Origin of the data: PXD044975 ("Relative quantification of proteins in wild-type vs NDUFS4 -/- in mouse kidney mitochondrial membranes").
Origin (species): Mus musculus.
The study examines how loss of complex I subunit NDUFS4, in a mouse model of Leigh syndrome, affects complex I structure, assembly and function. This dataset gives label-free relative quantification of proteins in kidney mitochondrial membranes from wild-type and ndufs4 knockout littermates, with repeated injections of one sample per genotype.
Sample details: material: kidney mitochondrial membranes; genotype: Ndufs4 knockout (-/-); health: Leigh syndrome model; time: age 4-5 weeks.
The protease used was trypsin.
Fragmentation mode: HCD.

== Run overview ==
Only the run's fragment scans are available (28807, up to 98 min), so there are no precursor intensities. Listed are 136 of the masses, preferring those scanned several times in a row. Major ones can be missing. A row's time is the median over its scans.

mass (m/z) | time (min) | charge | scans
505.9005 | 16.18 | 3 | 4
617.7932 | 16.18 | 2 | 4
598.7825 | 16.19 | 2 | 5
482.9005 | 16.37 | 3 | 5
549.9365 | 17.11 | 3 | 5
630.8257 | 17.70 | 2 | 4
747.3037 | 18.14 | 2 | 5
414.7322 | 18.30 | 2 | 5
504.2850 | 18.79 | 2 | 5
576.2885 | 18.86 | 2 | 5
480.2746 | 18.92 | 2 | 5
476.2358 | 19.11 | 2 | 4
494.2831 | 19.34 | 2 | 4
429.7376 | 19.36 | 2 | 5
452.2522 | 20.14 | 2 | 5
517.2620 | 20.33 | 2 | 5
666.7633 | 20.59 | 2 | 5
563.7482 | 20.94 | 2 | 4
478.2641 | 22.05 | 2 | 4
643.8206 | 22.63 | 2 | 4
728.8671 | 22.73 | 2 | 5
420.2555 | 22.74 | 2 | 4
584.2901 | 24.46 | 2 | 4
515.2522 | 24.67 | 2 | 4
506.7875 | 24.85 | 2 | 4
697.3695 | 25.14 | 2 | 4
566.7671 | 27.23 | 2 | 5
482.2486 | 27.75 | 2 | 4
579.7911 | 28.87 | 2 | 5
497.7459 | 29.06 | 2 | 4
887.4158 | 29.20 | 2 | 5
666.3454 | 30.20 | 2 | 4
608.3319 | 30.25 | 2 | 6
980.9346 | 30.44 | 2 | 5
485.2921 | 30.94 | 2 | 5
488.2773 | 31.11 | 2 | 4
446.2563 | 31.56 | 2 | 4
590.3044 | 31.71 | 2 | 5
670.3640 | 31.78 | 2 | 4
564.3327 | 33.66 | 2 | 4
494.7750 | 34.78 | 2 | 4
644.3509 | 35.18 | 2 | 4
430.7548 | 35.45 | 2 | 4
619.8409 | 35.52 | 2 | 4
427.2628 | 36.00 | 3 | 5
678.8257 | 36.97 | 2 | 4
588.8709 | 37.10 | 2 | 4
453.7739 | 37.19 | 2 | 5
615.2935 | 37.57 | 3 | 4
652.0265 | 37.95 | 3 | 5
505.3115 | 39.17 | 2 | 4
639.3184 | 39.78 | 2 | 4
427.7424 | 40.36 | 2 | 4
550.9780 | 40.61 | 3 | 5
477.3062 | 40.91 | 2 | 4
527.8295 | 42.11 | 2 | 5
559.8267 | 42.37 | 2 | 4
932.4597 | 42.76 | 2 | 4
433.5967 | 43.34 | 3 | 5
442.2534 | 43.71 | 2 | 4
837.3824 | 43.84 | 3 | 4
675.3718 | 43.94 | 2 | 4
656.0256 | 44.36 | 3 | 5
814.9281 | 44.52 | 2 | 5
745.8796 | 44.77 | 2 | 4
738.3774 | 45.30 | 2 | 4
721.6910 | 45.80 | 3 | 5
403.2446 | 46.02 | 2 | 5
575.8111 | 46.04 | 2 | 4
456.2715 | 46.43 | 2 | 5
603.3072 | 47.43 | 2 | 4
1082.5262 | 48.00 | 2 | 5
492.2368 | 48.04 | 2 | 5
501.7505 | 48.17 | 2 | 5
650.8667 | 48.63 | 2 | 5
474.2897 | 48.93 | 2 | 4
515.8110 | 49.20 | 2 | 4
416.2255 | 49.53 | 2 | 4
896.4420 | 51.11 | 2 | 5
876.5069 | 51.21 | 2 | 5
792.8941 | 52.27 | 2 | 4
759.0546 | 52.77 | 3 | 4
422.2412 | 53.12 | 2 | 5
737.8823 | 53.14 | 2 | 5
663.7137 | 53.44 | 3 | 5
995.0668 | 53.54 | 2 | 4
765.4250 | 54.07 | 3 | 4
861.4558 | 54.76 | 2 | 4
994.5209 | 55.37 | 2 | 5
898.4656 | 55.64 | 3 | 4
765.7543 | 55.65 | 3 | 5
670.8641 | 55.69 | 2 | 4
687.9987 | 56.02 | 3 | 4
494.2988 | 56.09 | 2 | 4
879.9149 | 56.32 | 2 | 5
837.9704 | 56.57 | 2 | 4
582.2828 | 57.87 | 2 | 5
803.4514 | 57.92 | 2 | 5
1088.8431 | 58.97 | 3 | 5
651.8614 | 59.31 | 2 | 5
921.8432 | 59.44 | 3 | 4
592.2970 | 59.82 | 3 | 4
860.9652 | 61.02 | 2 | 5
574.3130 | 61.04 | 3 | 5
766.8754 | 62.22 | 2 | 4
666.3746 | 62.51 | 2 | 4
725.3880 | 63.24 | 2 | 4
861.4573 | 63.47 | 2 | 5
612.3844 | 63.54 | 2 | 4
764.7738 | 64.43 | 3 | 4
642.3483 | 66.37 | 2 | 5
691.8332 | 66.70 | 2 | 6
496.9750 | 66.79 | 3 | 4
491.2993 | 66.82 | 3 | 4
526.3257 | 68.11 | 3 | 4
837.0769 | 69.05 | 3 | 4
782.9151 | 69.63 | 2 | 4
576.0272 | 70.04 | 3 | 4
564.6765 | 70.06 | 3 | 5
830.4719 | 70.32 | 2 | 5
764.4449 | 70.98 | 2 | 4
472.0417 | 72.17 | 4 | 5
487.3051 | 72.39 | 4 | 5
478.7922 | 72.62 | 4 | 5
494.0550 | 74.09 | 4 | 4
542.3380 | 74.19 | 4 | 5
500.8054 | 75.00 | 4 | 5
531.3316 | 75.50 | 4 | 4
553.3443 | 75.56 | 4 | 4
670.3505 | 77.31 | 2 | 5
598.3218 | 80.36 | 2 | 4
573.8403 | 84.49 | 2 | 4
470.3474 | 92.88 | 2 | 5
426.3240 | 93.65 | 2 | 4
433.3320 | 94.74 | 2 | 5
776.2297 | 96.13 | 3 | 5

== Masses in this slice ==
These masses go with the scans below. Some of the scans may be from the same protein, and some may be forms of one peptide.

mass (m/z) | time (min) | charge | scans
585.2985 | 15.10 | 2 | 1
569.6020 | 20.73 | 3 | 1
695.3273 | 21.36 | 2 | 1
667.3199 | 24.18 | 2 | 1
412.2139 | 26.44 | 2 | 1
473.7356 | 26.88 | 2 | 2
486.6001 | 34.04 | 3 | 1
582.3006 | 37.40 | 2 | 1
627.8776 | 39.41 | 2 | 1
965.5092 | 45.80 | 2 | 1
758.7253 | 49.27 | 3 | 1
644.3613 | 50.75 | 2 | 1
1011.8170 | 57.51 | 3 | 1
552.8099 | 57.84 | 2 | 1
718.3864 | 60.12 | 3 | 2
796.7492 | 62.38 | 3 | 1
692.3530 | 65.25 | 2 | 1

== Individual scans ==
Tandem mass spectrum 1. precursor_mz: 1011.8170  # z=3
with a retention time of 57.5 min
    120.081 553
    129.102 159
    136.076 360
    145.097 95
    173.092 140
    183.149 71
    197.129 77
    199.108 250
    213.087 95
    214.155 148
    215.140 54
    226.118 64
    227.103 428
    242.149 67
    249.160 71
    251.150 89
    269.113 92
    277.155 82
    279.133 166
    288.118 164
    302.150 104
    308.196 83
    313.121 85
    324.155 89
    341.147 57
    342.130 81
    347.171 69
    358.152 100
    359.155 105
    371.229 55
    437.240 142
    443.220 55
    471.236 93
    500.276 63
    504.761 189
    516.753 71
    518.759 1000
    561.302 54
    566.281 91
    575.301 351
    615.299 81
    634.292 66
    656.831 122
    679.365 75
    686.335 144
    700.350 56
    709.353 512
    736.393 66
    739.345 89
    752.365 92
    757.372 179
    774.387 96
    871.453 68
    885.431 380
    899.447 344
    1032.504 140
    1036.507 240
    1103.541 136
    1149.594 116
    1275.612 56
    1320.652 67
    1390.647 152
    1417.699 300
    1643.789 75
Interpretation: KEIEDAAQFATADPEPPLEELGYHIYS
Certainty: high
Protein: Pyruvate dehydrogenase E1 component subunit alpha, somatic form, mitochondrial (Pdha1, P35486)
Peak labels:
    120.081 553 imm(F)
    129.102 159 ?
    136.076 360 imm(Y)
    145.097 95 ?
    173.092 140 ?
    183.149 71 ?
    197.129 77 ?
    199.108 250 ?
    213.087 95 ?
    214.155 148 ?
    215.140 54 ?
    226.118 64 ?
    227.103 428 ?
    242.149 67 ?
    249.160 71 ?
    251.150 89 ?
    269.113 92 y_2
    277.155 82 ?
    279.133 166 ?
    288.118 164 int(TAD)
    302.150 104 ?
    308.196 83 int(PPL)
    313.121 85 ?
    324.155 89 int(PEP)
    341.147 57 ?
    342.130 81 int(DPE)
    347.171 69 int(AQF)
    358.152 100 int(GYH)
    359.155 105 int(ATAD)
    371.229 55 b_3
    437.240 142 int(EPPL)
    443.220 55 b_8++
    471.236 93 int(LGYH)
    500.276 63 b_4
    504.761 189 ?
    516.753 71 b_9++
    518.759 1000 ?
    561.302 54 ?
    566.281 91 int(PPLEE)
    575.301 351 ?
    615.299 81 b_5
    634.292 66 ?
    656.831 122 ?
    679.365 75 int(PPLEEL)
    686.335 144 b_6
    700.350 56 y_12-H2O++
    709.353 512 y_12++
    736.393 66 ?
    739.345 89 y_6
    752.365 92 ?
    757.372 179 b_7
    774.387 96 ?
    871.453 68 ?
    885.431 380 b_8
    899.447 344 ?
    1032.504 140 b_9
    1036.507 240 ?
    1103.541 136 b_10
    1149.594 116 ?
    1275.612 56 b_12
    1320.652 67 y_11
    1390.647 152 b_13
    1417.699 300 y_12
    1643.789 75 y_14

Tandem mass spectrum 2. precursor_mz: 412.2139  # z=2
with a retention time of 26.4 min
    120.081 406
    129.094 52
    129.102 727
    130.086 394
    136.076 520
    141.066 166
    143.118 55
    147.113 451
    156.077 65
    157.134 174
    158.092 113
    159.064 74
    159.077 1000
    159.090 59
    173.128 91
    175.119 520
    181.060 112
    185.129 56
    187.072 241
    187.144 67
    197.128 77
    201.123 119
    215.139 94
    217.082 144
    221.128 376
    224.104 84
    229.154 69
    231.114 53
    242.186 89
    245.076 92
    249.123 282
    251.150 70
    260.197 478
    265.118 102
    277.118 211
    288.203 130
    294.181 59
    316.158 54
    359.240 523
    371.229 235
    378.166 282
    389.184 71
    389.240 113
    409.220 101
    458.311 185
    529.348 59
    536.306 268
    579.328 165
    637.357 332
Interpretation: DATFEIK
Certainty: high
Protein: Pyruvate dehydrogenase E1 component subunit alpha, somatic form, mitochondrial (Pdha1, P35486)
Peak labels:
    120.081 406 imm(F)
    129.094 52 ?
    129.102 727 y_1-H2O
    130.086 394 y_1-NH3
    136.076 520 ?
    141.066 166 ?
    143.118 55 ?
    147.113 451 y_1
    156.077 65 ?
    157.134 174 ?
    158.092 113 ?
    159.064 74 ?
    159.077 1000 a_2
    159.090 59 ?
    173.128 91 ?
    175.119 520 ?
    181.060 112 ?
    185.129 56 ?
    187.072 241 b_2
    187.144 67 ?
    197.128 77 ?
    201.123 119 ?
    215.139 94 ?
    217.082 144 ?
    221.128 376 ?
    224.104 84 ?
    229.154 69 ?
    231.114 53 ?
    242.186 89 y_2-H2O
    245.076 92 ?
    249.123 282 ?
    251.150 70 ?
    260.197 478 y_2
    265.118 102 ?
    277.118 211 ?
    288.203 130 ?
    294.181 59 ?
    316.158 54 ?
    359.240 523 ?
    371.229 235 y_3-H2O
    378.166 282 int(TFE)
    389.184 71 ?
    389.240 113 y_3
    409.220 101 ?
    458.311 185 ?
    529.348 59 ?
    536.306 268 y_4
    579.328 165 ?
    637.357 332 y_5

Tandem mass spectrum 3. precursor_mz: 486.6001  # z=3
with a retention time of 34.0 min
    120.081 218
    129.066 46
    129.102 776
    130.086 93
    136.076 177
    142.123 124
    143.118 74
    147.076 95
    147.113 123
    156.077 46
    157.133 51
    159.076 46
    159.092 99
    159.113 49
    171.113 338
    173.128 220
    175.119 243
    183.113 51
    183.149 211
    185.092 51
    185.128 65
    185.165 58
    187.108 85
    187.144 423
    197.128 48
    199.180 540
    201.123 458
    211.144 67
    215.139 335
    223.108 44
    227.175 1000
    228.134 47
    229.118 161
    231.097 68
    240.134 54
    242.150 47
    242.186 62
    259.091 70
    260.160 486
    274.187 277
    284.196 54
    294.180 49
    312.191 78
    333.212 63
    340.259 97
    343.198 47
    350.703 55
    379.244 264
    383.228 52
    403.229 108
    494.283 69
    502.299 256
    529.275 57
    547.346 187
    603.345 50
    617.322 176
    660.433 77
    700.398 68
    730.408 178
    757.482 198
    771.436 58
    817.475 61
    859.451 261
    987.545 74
Interpretation: VEELKEIDVEVR
Certainty: high
Protein: Pyruvate dehydrogenase E1 component subunit alpha, somatic form, mitochondrial (Pdha1, P35486)
Peak labels:
    120.081 218 ?
    129.066 46 ?
    129.102 776 ?
    130.086 93 ?
    136.076 177 ?
    142.123 124 ?
    143.118 74 ?
    147.076 95 ?
    147.113 123 ?
    156.077 46 ?
    157.133 51 ?
    159.076 46 ?
    159.092 99 ?
    159.113 49 ?
    171.113 338 ?
    173.128 220 ?
    175.119 243 y_1
    183.113 51 ?
    183.149 211 ?
    185.092 51 ?
    185.128 65 ?
    185.165 58 ?
    187.108 85 ?
    187.144 423 ?
    197.128 48 ?
    199.180 540 ?
    201.123 458 a_2
    211.144 67 ?
    215.139 335 ?
    223.108 44 ?
    227.175 1000 ?
    228.134 47 ?
    229.118 161 b_2
    231.097 68 ?
    240.134 54 ?
    242.150 47 ?
    242.186 62 ?
    259.091 70 ?
    260.160 486 ?
    274.187 277 y_2
    284.196 54 ?
    294.180 49 ?
    312.191 78 ?
    333.212 63 ?
    340.259 97 ?
    343.198 47 ?
    350.703 55 ?
    379.244 264 ?
    383.228 52 ?
    403.229 108 y_3
    494.283 69 ?
    502.299 256 y_4
    529.275 57 ?
    547.346 187 ?
    603.345 50 ?
    617.322 176 y_5
    660.433 77 ?
    700.398 68 ?
    730.408 178 y_6
    757.482 198 ?
    771.436 58 ?
    817.475 61 ?
    859.451 261 y_7
    987.545 74 y_8

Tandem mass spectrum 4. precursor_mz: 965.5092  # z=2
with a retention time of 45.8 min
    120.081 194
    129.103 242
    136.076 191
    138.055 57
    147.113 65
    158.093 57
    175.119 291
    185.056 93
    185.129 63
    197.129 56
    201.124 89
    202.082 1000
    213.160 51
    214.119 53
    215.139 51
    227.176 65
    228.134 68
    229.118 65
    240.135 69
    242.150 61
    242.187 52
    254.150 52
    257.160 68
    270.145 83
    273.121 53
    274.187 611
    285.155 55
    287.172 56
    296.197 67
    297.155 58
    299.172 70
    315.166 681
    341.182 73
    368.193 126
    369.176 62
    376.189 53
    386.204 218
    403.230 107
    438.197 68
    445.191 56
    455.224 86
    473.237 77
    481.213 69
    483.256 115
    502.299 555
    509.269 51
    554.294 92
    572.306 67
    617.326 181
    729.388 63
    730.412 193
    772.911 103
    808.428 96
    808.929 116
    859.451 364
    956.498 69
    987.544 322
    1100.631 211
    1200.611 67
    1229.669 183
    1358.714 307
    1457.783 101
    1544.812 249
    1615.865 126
Relative to scan 3, this peptide measures about 472.23 Da heavier. Shared peaks include that scan's y_1, y_2, y_3, y_4, y_5, y_6, y_7 and y_8.
Interpretation: SNLASVEELKEIDVEVR
Certainty: high
Protein: Pyruvate dehydrogenase E1 component subunit alpha, somatic form, mitochondrial (Pdha1, P35486)
Peak labels:
    120.081 194 ?
    129.103 242 ?
    136.076 191 ?
    138.055 57 ?
    147.113 65 ?
    158.093 57 y_1-NH3
    175.119 291 y_1
    185.056 93 b_2-NH3
    185.129 63 int(LA)
    197.129 56 ?
    201.124 89 int(VE-CO)
    202.082 1000 b_2
    213.160 51 ?
    214.119 53 ?
    215.139 51 ?
    227.176 65 ?
    228.134 68 int(NL)
    229.118 65 int(VE)
    240.135 69 ?
    242.150 61 ?
    242.187 52 int(LK)
    254.150 52 ?
    257.160 68 y_2-NH3
    270.145 83 ?
    273.121 53 ?
    274.187 611 y_2
    285.155 55 ?
    287.172 56 a_3
    296.197 67 ?
    297.155 58 b_3-H2O
    299.172 70 int(NLA)
    315.166 681 b_3
    341.182 73 ?
    368.193 126 b_4-H2O
    369.176 62 b_4-NH3
    376.189 53 ?
    386.204 218 b_4
    403.230 107 y_3
    438.197 68 ?
    445.191 56 int(SVEE)
    455.224 86 b_5-H2O
    473.237 77 b_5
    481.213 69 ?
    483.256 115 ?
    502.299 555 y_4
    509.269 51 ?
    554.294 92 b_6-H2O
    572.306 67 b_6
    617.326 181 y_5
    729.388 63 ?
    730.412 193 y_6
    772.911 103 y_13++
    808.428 96 y_14++
    808.929 116 y_14++ 13C
    859.451 364 y_7
    956.498 69 precursor-H2O++
    987.544 322 y_8
    1100.631 211 y_9
    1200.611 67 b_11
    1229.669 183 y_10
    1358.714 307 y_11
    1457.783 101 y_12
    1544.812 249 y_13
    1615.865 126 y_14

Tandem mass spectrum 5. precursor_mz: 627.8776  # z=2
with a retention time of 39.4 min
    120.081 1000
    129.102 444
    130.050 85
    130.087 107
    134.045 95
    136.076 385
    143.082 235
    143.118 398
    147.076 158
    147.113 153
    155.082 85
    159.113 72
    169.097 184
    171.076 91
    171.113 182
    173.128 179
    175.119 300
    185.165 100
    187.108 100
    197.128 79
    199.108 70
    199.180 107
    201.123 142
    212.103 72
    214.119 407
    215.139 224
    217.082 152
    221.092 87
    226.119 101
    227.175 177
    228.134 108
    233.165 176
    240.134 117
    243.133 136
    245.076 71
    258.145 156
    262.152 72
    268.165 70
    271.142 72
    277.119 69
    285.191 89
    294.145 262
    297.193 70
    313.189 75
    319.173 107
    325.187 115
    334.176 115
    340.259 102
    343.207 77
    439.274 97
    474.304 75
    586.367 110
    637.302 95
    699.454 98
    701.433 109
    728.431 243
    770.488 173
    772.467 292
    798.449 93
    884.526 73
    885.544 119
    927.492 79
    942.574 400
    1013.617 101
Interpretation: AAAVGIAQVVISR
Certainty: high
Protein: Sideroflexin-2 (Sfxn2, Q925N2)
Peak labels:
    120.081 1000 ?
    129.102 444 ?
    130.050 85 ?
    130.087 107 ?
    134.045 95 ?
    136.076 385 ?
    143.082 235 b_2
    143.118 398 ?
    147.076 158 ?
    147.113 153 ?
    155.082 85 ?
    159.113 72 ?
    169.097 184 ?
    171.076 91 ?
    171.113 182 ?
    173.128 179 ?
    175.119 300 y_1
    185.165 100 ?
    187.108 100 ?
    197.128 79 ?
    199.108 70 ?
    199.180 107 ?
    201.123 142 ?
    212.103 72 ?
    214.119 407 b_3
    215.139 224 ?
    217.082 152 ?
    221.092 87 ?
    226.119 101 ?
    227.175 177 ?
    228.134 108 int(AVG)
    233.165 176 ?
    240.134 117 ?
    243.133 136 ?
    245.076 71 ?
    258.145 156 ?
    262.152 72 y_2
    268.165 70 ?
    271.142 72 ?
    277.119 69 ?
    285.191 89 a_4
    294.145 262 ?
    297.193 70 ?
    313.189 75 b_4
    319.173 107 ?
    325.187 115 ?
    334.176 115 ?
    340.259 102 ?
    343.207 77 ?
    439.274 97 ?
    474.304 75 y_4
    586.367 110 ?
    637.302 95 ?
    699.454 98 ?
    701.433 109 y_6
    728.431 243 ?
    770.488 173 ?
    772.467 292 y_7
    798.449 93 ?
    884.526 73 ?
    885.544 119 ?
    927.492 79 ?
    942.574 400 y_9
    1013.617 101 ?

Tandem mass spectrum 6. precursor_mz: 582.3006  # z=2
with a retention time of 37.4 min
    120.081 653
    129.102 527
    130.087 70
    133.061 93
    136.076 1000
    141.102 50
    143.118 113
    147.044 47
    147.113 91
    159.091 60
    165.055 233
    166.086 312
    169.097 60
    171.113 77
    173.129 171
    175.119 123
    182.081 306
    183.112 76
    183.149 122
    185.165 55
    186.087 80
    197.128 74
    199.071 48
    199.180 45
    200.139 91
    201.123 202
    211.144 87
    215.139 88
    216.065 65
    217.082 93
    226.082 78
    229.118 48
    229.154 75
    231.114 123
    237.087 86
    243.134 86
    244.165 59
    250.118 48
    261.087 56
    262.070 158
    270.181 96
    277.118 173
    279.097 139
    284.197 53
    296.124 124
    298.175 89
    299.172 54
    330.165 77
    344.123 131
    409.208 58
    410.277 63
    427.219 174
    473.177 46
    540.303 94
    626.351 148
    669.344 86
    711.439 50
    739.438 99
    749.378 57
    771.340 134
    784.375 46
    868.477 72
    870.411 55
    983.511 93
Interpretation: KAPLSELENY
Certainty: high
Protein: Solute carrier family 12 member 1 (Slc12a1, P55014)
Peak labels:
    120.081 653 ?
    129.102 527 ?
    130.087 70 ?
    133.061 93 ?
    136.076 1000 imm(Y)
    141.102 50 ?
    143.118 113 ?
    147.044 47 ?
    147.113 91 ?
    159.091 60 ?
    165.055 233 ?
    166.086 312 ?
    169.097 60 ?
    171.113 77 ?
    173.129 171 ?
    175.119 123 ?
    182.081 306 y_1
    183.112 76 b_2-NH3
    183.149 122 ?
    185.165 55 ?
    186.087 80 ?
    197.128 74 ?
    199.071 48 ?
    199.180 45 ?
    200.139 91 b_2
    201.123 202 ?
    211.144 87 ?
    215.139 88 ?
    216.065 65 ?
    217.082 93 ?
    226.082 78 ?
    229.118 48 ?
    229.154 75 ?
    231.114 123 ?
    237.087 86 ?
    243.134 86 ?
    244.165 59 ?
    250.118 48 ?
    261.087 56 ?
    262.070 158 ?
    270.181 96 ?
    277.118 173 ?
    279.097 139 y_2-NH3
    284.197 53 ?
    296.124 124 y_2
    298.175 89 int(PLS)
    299.172 54 ?
    330.165 77 int(LSE)
    344.123 131 ?
    409.208 58 ?
    410.277 63 b_4
    427.219 174 int(PLSE)
    473.177 46 ?
    540.303 94 int(PLSEL)
    626.351 148 b_6
    669.344 86 int(PLSELE)
    711.439 50 a_7
    739.438 99 b_7
    749.378 57 ?
    771.340 134 ?
    784.375 46 ?
    868.477 72 b_8
    870.411 55 ?
    983.511 93 ?

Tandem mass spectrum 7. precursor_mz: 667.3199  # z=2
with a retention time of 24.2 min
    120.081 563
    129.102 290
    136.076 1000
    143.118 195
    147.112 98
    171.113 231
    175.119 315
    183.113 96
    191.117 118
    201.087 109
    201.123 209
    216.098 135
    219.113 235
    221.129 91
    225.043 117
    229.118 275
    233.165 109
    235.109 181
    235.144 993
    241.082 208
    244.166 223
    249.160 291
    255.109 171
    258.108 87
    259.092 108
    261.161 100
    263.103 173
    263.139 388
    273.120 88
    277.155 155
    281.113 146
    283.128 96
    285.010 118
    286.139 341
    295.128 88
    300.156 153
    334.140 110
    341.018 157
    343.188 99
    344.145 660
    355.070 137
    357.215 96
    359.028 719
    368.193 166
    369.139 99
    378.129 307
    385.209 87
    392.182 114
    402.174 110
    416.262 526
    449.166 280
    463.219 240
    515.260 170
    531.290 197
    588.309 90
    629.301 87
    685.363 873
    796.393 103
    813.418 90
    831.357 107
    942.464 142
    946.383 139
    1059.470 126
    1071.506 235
Interpretation: YVEEQPGN[Deamidated]LQR
Certainty: high
Protein: MICOS complex subunit Mic27 (Apool, Q78IK4)
Peak labels:
    120.081 563 ?
    129.102 290 ?
    136.076 1000 imm(Y)
    143.118 195 ?
    147.112 98 ?
    171.113 231 ?
    175.119 315 y_1
    183.113 96 ?
    191.117 118 ?
    201.087 109 ?
    201.123 209 ?
    216.098 135 ?
    219.113 235 ?
    221.129 91 ?
    225.043 117 ?
    229.118 275 ?
    233.165 109 ?
    235.109 181 ?
    235.144 993 a_2
    241.082 208 ?
    244.166 223 ?
    249.160 291 ?
    255.109 171 ?
    258.108 87 ?
    259.092 108 ?
    261.161 100 ?
    263.103 173 ?
    263.139 388 b_2
    273.120 88 ?
    277.155 155 ?
    281.113 146 ?
    283.128 96 ?
    285.010 118 ?
    286.139 341 int(GN[Deamidated]L)
    295.128 88 ?
    300.156 153 ?
    334.140 110 ?
    341.018 157 ?
    343.188 99 y_6++
    344.145 660 ?
    355.070 137 ?
    357.215 96 ?
    359.028 719 ?
    368.193 166 ?
    369.139 99 ?
    378.129 307 ?
    385.209 87 ?
    392.182 114 b_3
    402.174 110 ?
    416.262 526 y_3
    449.166 280 ?
    463.219 240 y_8-NH3++
    515.260 170 ?
    531.290 197 y_4
    588.309 90 y_5
    629.301 87 ?
    685.363 873 y_6
    796.393 103 y_7-NH3
    813.418 90 y_7
    831.357 107 ?
    942.464 142 y_8
    946.383 139 ?
    1059.470 126 ?
    1071.506 235 y_9

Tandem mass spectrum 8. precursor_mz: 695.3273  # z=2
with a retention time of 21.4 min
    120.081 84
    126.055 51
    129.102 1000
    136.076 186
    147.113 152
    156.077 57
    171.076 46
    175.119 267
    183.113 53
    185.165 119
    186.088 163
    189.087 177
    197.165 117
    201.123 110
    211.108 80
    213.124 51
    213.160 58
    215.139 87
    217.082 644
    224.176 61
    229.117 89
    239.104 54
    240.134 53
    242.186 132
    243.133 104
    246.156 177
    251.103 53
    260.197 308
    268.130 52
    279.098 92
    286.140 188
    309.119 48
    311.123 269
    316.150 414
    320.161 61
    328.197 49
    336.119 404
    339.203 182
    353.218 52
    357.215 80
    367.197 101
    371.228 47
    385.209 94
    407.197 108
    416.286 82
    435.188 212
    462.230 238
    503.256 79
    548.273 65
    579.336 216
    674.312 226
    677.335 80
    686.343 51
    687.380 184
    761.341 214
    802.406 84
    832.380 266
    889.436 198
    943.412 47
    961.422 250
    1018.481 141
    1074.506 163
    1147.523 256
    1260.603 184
Interpretation: SEVIEASPDGTER
Certainty: high
Protein: Probable leucine--tRNA ligase, mitochondrial (Lars2, Q8VDC0)
Peak labels:
    120.081 84 ?
    126.055 51 ?
    129.102 1000 ?
    136.076 186 ?
    147.113 152 ?
    156.077 57 ?
    171.076 46 ?
    175.119 267 y_1
    183.113 53 ?
    185.165 119 ?
    186.088 163 ?
    189.087 177 a_2
    197.165 117 ?
    201.123 110 ?
    211.108 80 ?
    213.124 51 ?
    213.160 58 ?
    215.139 87 ?
    217.082 644 b_2
    224.176 61 ?
    229.117 89 ?
    239.104 54 ?
    240.134 53 ?
    242.186 132 ?
    243.133 104 ?
    246.156 177 ?
    251.103 53 ?
    260.197 308 ?
    268.130 52 ?
    279.098 92 ?
    286.140 188 ?
    309.119 48 ?
    311.123 269 ?
    316.150 414 b_3
    320.161 61 ?
    328.197 49 ?
    336.119 404 ?
    339.203 182 ?
    353.218 52 ?
    357.215 80 ?
    367.197 101 ?
    371.228 47 ?
    385.209 94 ?
    407.197 108 ?
    416.286 82 ?
    435.188 212 ?
    462.230 238 y_4
    503.256 79 ?
    548.273 65 ?
    579.336 216 ?
    674.312 226 y_6
    677.335 80 ?
    686.343 51 ?
    687.380 184 ?
    761.341 214 y_7
    802.406 84 ?
    832.380 266 y_8
    889.436 198 ?
    943.412 47 y_9-H2O
    961.422 250 y_9
    1018.481 141 ?
    1074.506 163 y_10
    1147.523 256 ?
    1260.603 184 ?

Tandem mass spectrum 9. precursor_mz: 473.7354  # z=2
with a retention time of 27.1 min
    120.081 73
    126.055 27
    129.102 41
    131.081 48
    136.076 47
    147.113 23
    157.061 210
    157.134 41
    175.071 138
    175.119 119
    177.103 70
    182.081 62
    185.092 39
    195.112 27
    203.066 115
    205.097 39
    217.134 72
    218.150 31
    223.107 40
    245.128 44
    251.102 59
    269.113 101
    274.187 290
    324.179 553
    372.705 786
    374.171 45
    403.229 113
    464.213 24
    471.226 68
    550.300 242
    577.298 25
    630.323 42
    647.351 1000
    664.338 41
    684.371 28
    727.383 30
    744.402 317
Interpretation: SDPPFEVR
Certainty: high
Protein: Pyruvate dehydrogenase E1 component subunit alpha, somatic form, mitochondrial (Pdha1, P35486)
Peak labels:
    120.081 73 imm(F)
    126.055 27 ?
    129.102 41 ?
    131.081 48 ?
    136.076 47 ?
    147.113 23 ?
    157.061 210 ?
    157.134 41 ?
    175.071 138 a_2
    175.119 119 y_1
    177.103 70 ?
    182.081 62 ?
    185.092 39 ?
    195.112 27 int(PP)
    203.066 115 b_2
    205.097 39 ?
    217.134 72 int(PF-CO)
    218.150 31 ?
    223.107 40 ?
    245.128 44 int(PF)
    251.102 59 ?
    269.113 101 ?
    274.187 290 y_2
    324.179 553 y_5++
    372.705 786 y_6++
    374.171 45 int(PFE)
    403.229 113 y_3
    464.213 24 ?
    471.226 68 int(PPFE)
    550.300 242 y_4
    577.298 25 ?
    630.323 42 y_5-NH3
    647.351 1000 y_5
    664.338 41 ?
    684.371 28 ?
    727.383 30 y_6-NH3
    744.402 317 y_6

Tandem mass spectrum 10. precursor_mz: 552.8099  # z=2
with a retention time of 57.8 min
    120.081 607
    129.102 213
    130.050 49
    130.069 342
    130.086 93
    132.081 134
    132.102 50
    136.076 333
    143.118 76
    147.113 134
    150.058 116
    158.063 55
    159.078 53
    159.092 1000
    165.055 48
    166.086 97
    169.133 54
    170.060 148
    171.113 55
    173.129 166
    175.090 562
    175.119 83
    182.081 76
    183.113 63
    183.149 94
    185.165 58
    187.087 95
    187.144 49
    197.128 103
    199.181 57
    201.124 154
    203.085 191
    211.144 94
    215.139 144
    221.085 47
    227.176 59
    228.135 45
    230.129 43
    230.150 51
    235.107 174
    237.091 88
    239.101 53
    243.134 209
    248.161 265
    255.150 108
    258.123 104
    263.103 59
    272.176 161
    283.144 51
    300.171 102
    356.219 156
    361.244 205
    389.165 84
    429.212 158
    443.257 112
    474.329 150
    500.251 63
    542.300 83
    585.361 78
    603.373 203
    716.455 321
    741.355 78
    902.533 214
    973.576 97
Interpretation: MAWLEILTK
Certainty: high
Protein: Solute carrier family 12 member 1 (Slc12a1, P55014)
Peak labels:
    120.081 607 ?
    129.102 213 y_1-H2O
    130.050 49 ?
    130.069 342 ?
    130.086 93 y_1-NH3
    132.081 134 ?
    132.102 50 ?
    136.076 333 ?
    143.118 76 ?
    147.113 134 y_1
    150.058 116 ?
    158.063 55 ?
    159.078 53 ?
    159.092 1000 imm(W)
    165.055 48 ?
    166.086 97 ?
    169.133 54 ?
    170.060 148 ?
    171.113 55 ?
    173.129 166 ?
    175.090 562 a_2
    175.119 83 ?
    182.081 76 ?
    183.113 63 ?
    183.149 94 ?
    185.165 58 ?
    187.087 95 ?
    187.144 49 int(LT-CO)
    197.128 103 int(LT-H2O)
    199.181 57 int(IL-CO)
    201.124 154 ?
    203.085 191 b_2
    211.144 94 ?
    215.139 144 int(LT)
    221.085 47 ?
    227.176 59 int(IL)
    228.135 45 ?
    230.129 43 int(AW-CO)
    230.150 51 y_2-H2O
    235.107 174 ?
    237.091 88 ?
    239.101 53 ?
    243.134 209 int(LE)
    248.161 265 y_2
    255.150 108 ?
    258.123 104 int(AW)
    263.103 59 ?
    272.176 161 int(WL-CO)
    283.144 51 ?
    300.171 102 int(WL)
    356.219 156 int(LEI)
    361.244 205 y_3
    389.165 84 b_3
    429.212 158 int(WLE)
    443.257 112 y_7-NH3++
    474.329 150 y_4
    500.251 63 int(AWLE)
    542.300 83 int(WLEI)
    585.361 78 y_5-H2O
    603.373 203 y_5
    716.455 321 y_6
    741.355 78 ?
    902.533 214 y_7
    973.576 97 y_8

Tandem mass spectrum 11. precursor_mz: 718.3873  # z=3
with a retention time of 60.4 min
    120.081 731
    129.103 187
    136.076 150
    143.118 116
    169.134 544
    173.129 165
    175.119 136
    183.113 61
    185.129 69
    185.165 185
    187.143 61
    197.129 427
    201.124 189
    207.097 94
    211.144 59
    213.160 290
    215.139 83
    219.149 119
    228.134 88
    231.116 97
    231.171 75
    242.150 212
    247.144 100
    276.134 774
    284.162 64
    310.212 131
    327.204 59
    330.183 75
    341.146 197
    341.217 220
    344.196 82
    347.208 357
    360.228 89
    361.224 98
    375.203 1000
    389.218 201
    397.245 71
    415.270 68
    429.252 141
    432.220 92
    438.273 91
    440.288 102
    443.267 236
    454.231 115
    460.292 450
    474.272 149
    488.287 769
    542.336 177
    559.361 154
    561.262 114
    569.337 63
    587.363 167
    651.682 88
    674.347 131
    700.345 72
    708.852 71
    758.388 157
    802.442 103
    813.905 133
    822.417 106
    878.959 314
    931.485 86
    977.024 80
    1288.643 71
Interpretation: ISPVLQVQDELEKLEQER
Certainty: high
Protein: Solute carrier family 12 member 1 (Slc12a1, P55014)
Peak labels:
    120.081 731 ?
    129.103 187 ?
    136.076 150 ?
    143.118 116 ?
    169.134 544 ?
    173.129 165 a_2
    175.119 136 y_1
    183.113 61 b_2-H2O
    185.129 69 ?
    185.165 185 ?
    187.143 61 ?
    197.129 427 ?
    201.124 189 b_2
    207.097 94 ?
    211.144 59 ?
    213.160 290 ?
    215.139 83 ?
    219.149 119 ?
    228.134 88 ?
    231.116 97 ?
    231.171 75 ?
    242.150 212 ?
    247.144 100 ?
    276.134 774 ?
    284.162 64 ?
    310.212 131 ?
    327.204 59 ?
    330.183 75 ?
    341.146 197 ?
    341.217 220 ?
    344.196 82 ?
    347.208 357 ?
    360.228 89 ?
    361.224 98 ?
    375.203 1000 ?
    389.218 201 ?
    397.245 71 b_4
    415.270 68 ?
    429.252 141 ?
    432.220 92 y_3
    438.273 91 ?
    440.288 102 ?
    443.267 236 ?
    454.231 115 ?
    460.292 450 ?
    474.272 149 ?
    488.287 769 ?
    542.336 177 ?
    559.361 154 ?
    561.262 114 y_4
    569.337 63 ?
    587.363 167 ?
    651.682 88 y_16+++
    674.347 131 y_5
    700.345 72 y_11-NH3++
    708.852 71 y_11++
    758.388 157 y_12++
    802.442 103 y_6
    813.905 133 y_13-NH3++
    822.417 106 y_13++
    878.959 314 y_14++
    931.485 86 y_7
    977.024 80 y_16++
    1288.643 71 y_10

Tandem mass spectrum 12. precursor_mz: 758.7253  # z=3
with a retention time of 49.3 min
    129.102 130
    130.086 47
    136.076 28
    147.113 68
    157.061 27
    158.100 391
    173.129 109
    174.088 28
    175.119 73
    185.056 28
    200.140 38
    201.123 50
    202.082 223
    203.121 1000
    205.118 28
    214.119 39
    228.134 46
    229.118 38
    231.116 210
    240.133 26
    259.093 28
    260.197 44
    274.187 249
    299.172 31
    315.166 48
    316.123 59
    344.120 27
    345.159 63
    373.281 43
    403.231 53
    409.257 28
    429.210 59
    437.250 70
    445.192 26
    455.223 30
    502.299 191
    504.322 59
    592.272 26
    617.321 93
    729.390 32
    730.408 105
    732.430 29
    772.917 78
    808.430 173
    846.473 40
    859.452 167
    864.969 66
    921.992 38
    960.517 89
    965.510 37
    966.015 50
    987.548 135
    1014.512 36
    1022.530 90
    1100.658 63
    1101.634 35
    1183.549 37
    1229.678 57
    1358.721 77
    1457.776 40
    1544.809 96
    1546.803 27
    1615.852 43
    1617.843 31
Compared with scan 4, this peptide measures about 344.15 Da heavier. Shared peaks include scan 4's y_8, y_10, y_11, y_12, y_13, y_13++, y_14 and y_14++.
Interpretation: MVNSNLASVEELKEIDVEVR
Certainty: high
Protein: Pyruvate dehydrogenase E1 component subunit alpha, somatic form, mitochondrial (Pdha1, P35486)
Peak labels:
    129.102 130 ?
    130.086 47 ?
    136.076 28 ?
    147.113 68 ?
    157.061 27 ?
    158.100 391 ?
    173.129 109 ?
    174.088 28 int(NS-CO)
    175.119 73 y_1
    185.056 28 ?
    200.140 38 int(NL-CO)
    201.123 50 int(VE-CO)
    202.082 223 int(NS)
    203.121 1000 a_2
    205.118 28 ?
    214.119 39 int(VN)
    228.134 46 int(NL)
    229.118 38 int(VE)
    231.116 210 b_2
    240.133 26 ?
    259.093 28 int(EE)
    260.197 44 ?
    274.187 249 y_2
    299.172 31 int(NLA)
    315.166 48 int(SNL)
    316.123 59 int(NSN)
    344.120 27 ?
    345.159 63 b_3
    373.281 43 ?
    403.231 53 y_3
    409.257 28 ?
    429.210 59 int(NSNL)
    437.250 70 ?
    445.192 26 int(SVEE)
    455.223 30 ?
    502.299 191 y_4
    504.322 59 ?
    592.272 26 ?
    617.321 93 y_5
    729.390 32 y_12++
    730.408 105 y_6
    732.430 29 ?
    772.917 78 y_13++
    808.430 173 y_14++
    846.473 40 ?
    859.452 167 y_7
    864.969 66 y_15++
    921.992 38 y_16++
    960.517 89 ?
    965.510 37 y_17++
    966.015 50 y_17++ 13C
    987.548 135 y_8
    1014.512 36 ?
    1022.530 90 y_18++
    1100.658 63 ?
    1101.634 35 ?
    1183.549 37 ?
    1229.678 57 y_10
    1358.721 77 y_11
    1457.776 40 y_12
    1544.809 96 y_13
    1546.803 27 ?
    1615.852 43 y_14
    1617.843 31 ?

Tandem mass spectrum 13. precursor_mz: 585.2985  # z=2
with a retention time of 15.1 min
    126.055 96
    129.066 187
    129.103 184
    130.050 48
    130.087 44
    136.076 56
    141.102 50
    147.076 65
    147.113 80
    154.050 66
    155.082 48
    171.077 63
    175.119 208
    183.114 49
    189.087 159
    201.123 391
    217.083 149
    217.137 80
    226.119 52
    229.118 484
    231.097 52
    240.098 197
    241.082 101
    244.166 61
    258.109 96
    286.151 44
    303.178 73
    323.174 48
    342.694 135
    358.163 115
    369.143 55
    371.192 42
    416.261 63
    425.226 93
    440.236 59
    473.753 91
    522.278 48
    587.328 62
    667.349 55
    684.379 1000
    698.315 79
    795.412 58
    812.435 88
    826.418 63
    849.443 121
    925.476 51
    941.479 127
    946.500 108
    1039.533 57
Interpretation: VEEQPGNLQR
Certainty: high
Protein: MICOS complex subunit Mic27 (Apool, Q78IK4)
Peak labels:
    126.055 96 ?
    129.066 187 ?
    129.103 184 ?
    130.050 48 ?
    130.087 44 ?
    136.076 56 ?
    141.102 50 ?
    147.076 65 ?
    147.113 80 ?
    154.050 66 ?
    155.082 48 int(PG)
    171.077 63 ?
    175.119 208 y_1
    183.114 49 ?
    189.087 159 ?
    201.123 391 a_2
    217.083 149 ?
    217.137 80 ?
    226.119 52 int(QP)
    229.118 484 b_2
    231.097 52 ?
    240.098 197 int(EQ-H2O)
    241.082 101 ?
    244.166 61 ?
    258.109 96 int(EQ)
    286.151 44 y_2-NH3
    303.178 73 y_2
    323.174 48 ?
    342.694 135 y_6++
    358.163 115 b_3
    369.143 55 ?
    371.192 42 ?
    416.261 63 y_3
    425.226 93 ?
    440.236 59 ?
    473.753 91 ?
    522.278 48 ?
    587.328 62 y_5
    667.349 55 y_6-NH3
    684.379 1000 y_6
    698.315 79 ?
    795.412 58 y_7-NH3
    812.435 88 y_7
    826.418 63 ?
    849.443 121 ?
    925.476 51 ?
    941.479 127 y_8
    946.500 108 ?
    1039.533 57 ?

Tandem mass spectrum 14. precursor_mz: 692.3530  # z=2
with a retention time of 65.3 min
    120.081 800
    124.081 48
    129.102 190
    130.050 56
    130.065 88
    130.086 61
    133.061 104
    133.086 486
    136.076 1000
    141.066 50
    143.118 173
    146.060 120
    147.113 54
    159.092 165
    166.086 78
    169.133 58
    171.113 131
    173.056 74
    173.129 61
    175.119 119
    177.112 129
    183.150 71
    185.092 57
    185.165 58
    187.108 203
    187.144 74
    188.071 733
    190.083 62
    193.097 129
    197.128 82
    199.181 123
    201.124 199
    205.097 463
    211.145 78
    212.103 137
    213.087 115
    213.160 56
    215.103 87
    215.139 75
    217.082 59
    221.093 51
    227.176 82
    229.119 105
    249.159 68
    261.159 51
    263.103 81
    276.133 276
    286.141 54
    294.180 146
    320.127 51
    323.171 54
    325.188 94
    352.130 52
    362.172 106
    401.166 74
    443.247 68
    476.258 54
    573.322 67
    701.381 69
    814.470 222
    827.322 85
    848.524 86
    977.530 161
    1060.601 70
Interpretation: KGSISDLLYMAW
Certainty: fairly high
Protein: Solute carrier family 12 member 1 (Slc12a1, P55014)
Peak labels:
    120.081 800 ?
    124.081 48 ?
    129.102 190 ?
    130.050 56 ?
    130.065 88 ?
    130.086 61 ?
    133.061 104 ?
    133.086 486 ?
    136.076 1000 imm(Y)
    141.066 50 ?
    143.118 173 ?
    146.060 120 ?
    147.113 54 ?
    159.092 165 imm(W)
    166.086 78 ?
    169.133 58 ?
    171.113 131 ?
    173.056 74 ?
    173.129 61 ?
    175.119 119 ?
    177.112 129 ?
    183.150 71 ?
    185.092 57 ?
    185.165 58 ?
    187.108 203 ?
    187.144 74 ?
    188.071 733 ?
    190.083 62 ?
    193.097 129 ?
    197.128 82 ?
    199.181 123 ?
    201.124 199 ?
    205.097 463 y_1
    211.145 78 ?
    212.103 137 ?
    213.087 115 ?
    213.160 56 ?
    215.103 87 ?
    215.139 75 ?
    217.082 59 ?
    221.093 51 ?
    227.176 82 ?
    229.119 105 ?
    249.159 68 ?
    261.159 51 ?
    263.103 81 ?
    276.133 276 y_2
    286.141 54 b_6-NH3++
    294.180 146 ?
    320.127 51 ?
    323.171 54 ?
    325.188 94 ?
    352.130 52 ?
    362.172 106 ?
    401.166 74 ?
    443.247 68 ?
    476.258 54 ?
    573.322 67 ?
    701.381 69 b_7
    814.470 222 b_8
    827.322 85 ?
    848.524 86 ?
    977.530 161 b_9
    1060.601 70 ?

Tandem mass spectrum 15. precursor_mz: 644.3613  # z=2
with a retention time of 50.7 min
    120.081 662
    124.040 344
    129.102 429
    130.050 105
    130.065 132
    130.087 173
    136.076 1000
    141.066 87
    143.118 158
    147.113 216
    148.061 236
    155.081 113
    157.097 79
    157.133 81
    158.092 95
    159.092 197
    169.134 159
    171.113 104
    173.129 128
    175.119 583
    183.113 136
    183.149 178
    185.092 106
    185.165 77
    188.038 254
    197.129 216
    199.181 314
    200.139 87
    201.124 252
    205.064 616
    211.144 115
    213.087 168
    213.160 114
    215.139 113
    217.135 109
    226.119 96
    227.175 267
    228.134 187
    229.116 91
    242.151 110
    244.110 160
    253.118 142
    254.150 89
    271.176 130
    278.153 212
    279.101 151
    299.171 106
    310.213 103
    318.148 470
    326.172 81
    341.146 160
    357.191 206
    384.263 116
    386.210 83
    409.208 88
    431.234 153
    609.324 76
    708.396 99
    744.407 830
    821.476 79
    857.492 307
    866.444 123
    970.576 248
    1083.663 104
Interpretation: GM[Oxidation]ILLPVIMER
Certainty: high
Protein: Sideroflexin-2 (Sfxn2, Q925N2)
Peak labels:
    120.081 662 ?
    124.040 344 ?
    129.102 429 ?
    130.050 105 ?
    130.065 132 ?
    130.087 173 ?
    136.076 1000 ?
    141.066 87 b_2-CH4SO
    143.118 158 ?
    147.113 216 ?
    148.061 236 ?
    155.081 113 ?
    157.097 79 ?
    157.133 81 ?
    158.092 95 y_1-NH3
    159.092 197 ?
    169.134 159 ?
    171.113 104 ?
    173.129 128 ?
    175.119 583 y_1
    183.113 136 ?
    183.149 178 ?
    185.092 106 ?
    185.165 77 ?
    188.038 254 ?
    197.129 216 ?
    199.181 314 ?
    200.139 87 ?
    201.124 252 ?
    205.064 616 b_2
    211.144 115 ?
    213.087 168 ?
    213.160 114 ?
    215.139 113 ?
    217.135 109 ?
    226.119 96 ?
    227.175 267 ?
    228.134 187 ?
    229.116 91 ?
    242.151 110 ?
    244.110 160 ?
    253.118 142 ?
    254.150 89 b_3-CH4SO
    271.176 130 ?
    278.153 212 ?
    279.101 151 ?
    299.171 106 ?
    310.213 103 int(LPV)
    318.148 470 b_3
    326.172 81 ?
    341.146 160 ?
    357.191 206 ?
    384.263 116 ?
    386.210 83 ?
    409.208 88 ?
    431.234 153 b_4
    609.324 76 ?
    708.396 99 ?
    744.407 830 y_6
    821.476 79 ?
    857.492 307 y_7
    866.444 123 ?
    970.576 248 y_8
    1083.663 104 y_9

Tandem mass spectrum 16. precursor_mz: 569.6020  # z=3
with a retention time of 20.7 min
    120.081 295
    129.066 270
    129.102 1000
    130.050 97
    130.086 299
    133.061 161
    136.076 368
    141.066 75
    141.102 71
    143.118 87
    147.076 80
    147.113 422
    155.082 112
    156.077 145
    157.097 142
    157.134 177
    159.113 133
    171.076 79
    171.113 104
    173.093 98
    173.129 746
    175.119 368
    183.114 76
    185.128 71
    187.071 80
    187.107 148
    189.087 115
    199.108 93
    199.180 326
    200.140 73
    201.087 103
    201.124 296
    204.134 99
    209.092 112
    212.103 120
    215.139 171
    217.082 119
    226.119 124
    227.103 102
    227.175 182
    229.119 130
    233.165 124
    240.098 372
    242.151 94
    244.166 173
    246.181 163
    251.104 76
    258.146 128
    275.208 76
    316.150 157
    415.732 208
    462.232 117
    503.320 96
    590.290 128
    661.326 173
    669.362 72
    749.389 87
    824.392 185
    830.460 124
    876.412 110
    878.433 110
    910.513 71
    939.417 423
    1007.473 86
Interpretation: EQAENKEEDMTGVVK
Certainty: high
Protein: Solute carrier family 12 member 1 (Slc12a1, P55014)
Peak labels:
    120.081 295 ?
    129.066 270 ?
    129.102 1000 y_1-H2O
    130.050 97 ?
    130.086 299 y_1-NH3
    133.061 161 ?
    136.076 368 ?
    141.066 75 ?
    141.102 71 ?
    143.118 87 ?
    147.076 80 ?
    147.113 422 y_1
    155.082 112 ?
    156.077 145 ?
    157.097 142 ?
    157.134 177 ?
    159.113 133 ?
    171.076 79 ?
    171.113 104 ?
    173.093 98 ?
    173.129 746 y_3++
    175.119 368 ?
    183.114 76 ?
    185.128 71 ?
    187.071 80 ?
    187.107 148 ?
    189.087 115 ?
    199.108 93 ?
    199.180 326 ?
    200.140 73 ?
    201.087 103 ?
    201.124 296 ?
    204.134 99 ?
    209.092 112 ?
    212.103 120 ?
    215.139 171 ?
    217.082 119 ?
    226.119 124 ?
    227.103 102 ?
    227.175 182 ?
    229.119 130 ?
    233.165 124 ?
    240.098 372 b_2-H2O
    242.151 94 ?
    244.166 173 ?
    246.181 163 y_2
    251.104 76 ?
    258.146 128 int(TGV)
    275.208 76 ?
    316.150 157 ?
    415.732 208 ?
    462.232 117 ?
    503.320 96 y_5
    590.290 128 ?
    661.326 173 ?
    669.362 72 ?
    749.389 87 y_7
    824.392 185 ?
    830.460 124 ?
    876.412 110 ?
    878.433 110 y_8
    910.513 71 ?
    939.417 423 ?
    1007.473 86 y_9

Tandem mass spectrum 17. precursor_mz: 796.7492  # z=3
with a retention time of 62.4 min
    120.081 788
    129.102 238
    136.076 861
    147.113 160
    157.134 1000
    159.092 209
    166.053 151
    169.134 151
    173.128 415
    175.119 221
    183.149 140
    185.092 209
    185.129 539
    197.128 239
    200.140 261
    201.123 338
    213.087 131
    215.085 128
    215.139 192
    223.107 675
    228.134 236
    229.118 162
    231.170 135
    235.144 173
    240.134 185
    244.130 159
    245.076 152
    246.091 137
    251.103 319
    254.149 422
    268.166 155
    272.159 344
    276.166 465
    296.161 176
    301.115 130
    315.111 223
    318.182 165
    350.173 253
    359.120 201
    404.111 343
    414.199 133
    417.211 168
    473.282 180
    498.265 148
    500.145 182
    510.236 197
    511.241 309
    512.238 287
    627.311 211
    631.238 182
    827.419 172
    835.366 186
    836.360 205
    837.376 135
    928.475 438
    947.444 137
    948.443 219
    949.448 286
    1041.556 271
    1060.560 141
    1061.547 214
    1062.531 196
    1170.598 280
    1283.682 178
Interpretation: ALSYVSALDNALELTTVEDHVK
Certainty: fairly high
Protein: Solute carrier family 12 member 1 (Slc12a1, P55014)
Peak labels:
    120.081 788 ?
    129.102 238 y_1-H2O
    136.076 861 imm(Y)
    147.113 160 y_1
    157.134 1000 a_2
    159.092 209 ?
    166.053 151 ?
    169.134 151 ?
    173.128 415 ?
    175.119 221 ?
    183.149 140 ?
    185.092 209 ?
    185.129 539 b_2
    197.128 239 ?
    200.140 261 ?
    201.123 338 ?
    213.087 131 ?
    215.085 128 ?
    215.139 192 ?
    223.107 675 ?
    228.134 236 ?
    229.118 162 ?
    231.170 135 ?
    235.144 173 ?
    240.134 185 ?
    244.130 159 ?
    245.076 152 ?
    246.091 137 ?
    251.103 319 ?
    254.149 422 b_3-H2O
    268.166 155 ?
    272.159 344 b_3
    276.166 465 ?
    296.161 176 ?
    301.115 130 int(DNA)
    315.111 223 ?
    318.182 165 ?
    350.173 253 int(SYV)
    359.120 201 ?
    404.111 343 ?
    414.199 133 int(ALDN)
    417.211 168 b_4-H2O
    473.282 180 ?
    498.265 148 y_4
    500.145 182 ?
    510.236 197 ?
    511.241 309 ?
    512.238 287 ?
    627.311 211 y_5
    631.238 182 ?
    827.419 172 y_7
    835.366 186 ?
    836.360 205 ?
    837.376 135 ?
    928.475 438 y_8
    947.444 137 ?
    948.443 219 ?
    949.448 286 ?
    1041.556 271 y_9
    1060.560 141 ?
    1061.547 214 ?
    1062.531 196 ?
    1170.598 280 y_10
    1283.682 178 y_11

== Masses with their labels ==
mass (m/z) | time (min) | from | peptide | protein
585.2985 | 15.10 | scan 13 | VEEQPGNLQR | Apool
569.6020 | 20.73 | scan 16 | EQAENKEEDMTGVVK | Slc12a1
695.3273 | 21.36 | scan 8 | SEVIEASPDGTER | Lars2
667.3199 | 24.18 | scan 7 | YVEEQPGN[Deamidated]LQR | Apool
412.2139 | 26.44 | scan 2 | DATFEIK | Pdha1
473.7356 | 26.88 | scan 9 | SDPPFEVR | Pdha1
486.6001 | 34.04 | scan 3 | VEELKEIDVEVR | Pdha1
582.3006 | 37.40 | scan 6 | KAPLSELENY | Slc12a1
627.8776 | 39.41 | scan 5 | AAAVGIAQVVISR | Sfxn2
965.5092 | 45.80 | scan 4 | SNLASVEELKEIDVEVR | Pdha1
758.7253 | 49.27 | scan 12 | MVNSNLASVEELKEIDVEVR | Pdha1
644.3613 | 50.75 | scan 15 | GM[Oxidation]ILLPVIMER | Sfxn2
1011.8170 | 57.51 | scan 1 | KEIEDAAQFATADPEPPLEELGYHIYS | Pdha1
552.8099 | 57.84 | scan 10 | MAWLEILTK | Slc12a1
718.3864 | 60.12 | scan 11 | ISPVLQVQDELEKLEQER | Slc12a1
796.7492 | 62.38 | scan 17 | ALSYVSALDNALELTTVEDHVK | Slc12a1
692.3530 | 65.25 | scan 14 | KGSISDLLYMAW | Slc12a1

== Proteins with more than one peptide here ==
- Scans 1, 2, 3, 4, 9 and 12: 6 peptides of Pyruvate dehydrogenase E1 component subunit alpha, somatic form, mitochondrial (Pdha1, P35486). These scans cover residues 33-39 and 324-378 of its 390 residues.
- Scans 5 and 15: 2 peptides of Sideroflexin-2 (Sfxn2, Q925N2). These scans cover residues 220-232 and 239-249 of its 322 residues.
- Scans 6, 10, 11, 14, 16 and 17: 6 peptides of Solute carrier family 12 member 1 (Slc12a1, P55014). These scans cover residues 158-172, 653-674, 783-792, 817-834 and 1058-1075 of its 1095 residues.
- Scans 7 and 13: 2 peptides of MICOS complex subunit Mic27 (Apool, Q78IK4). These scans cover residues 53-63 of its 265 residues.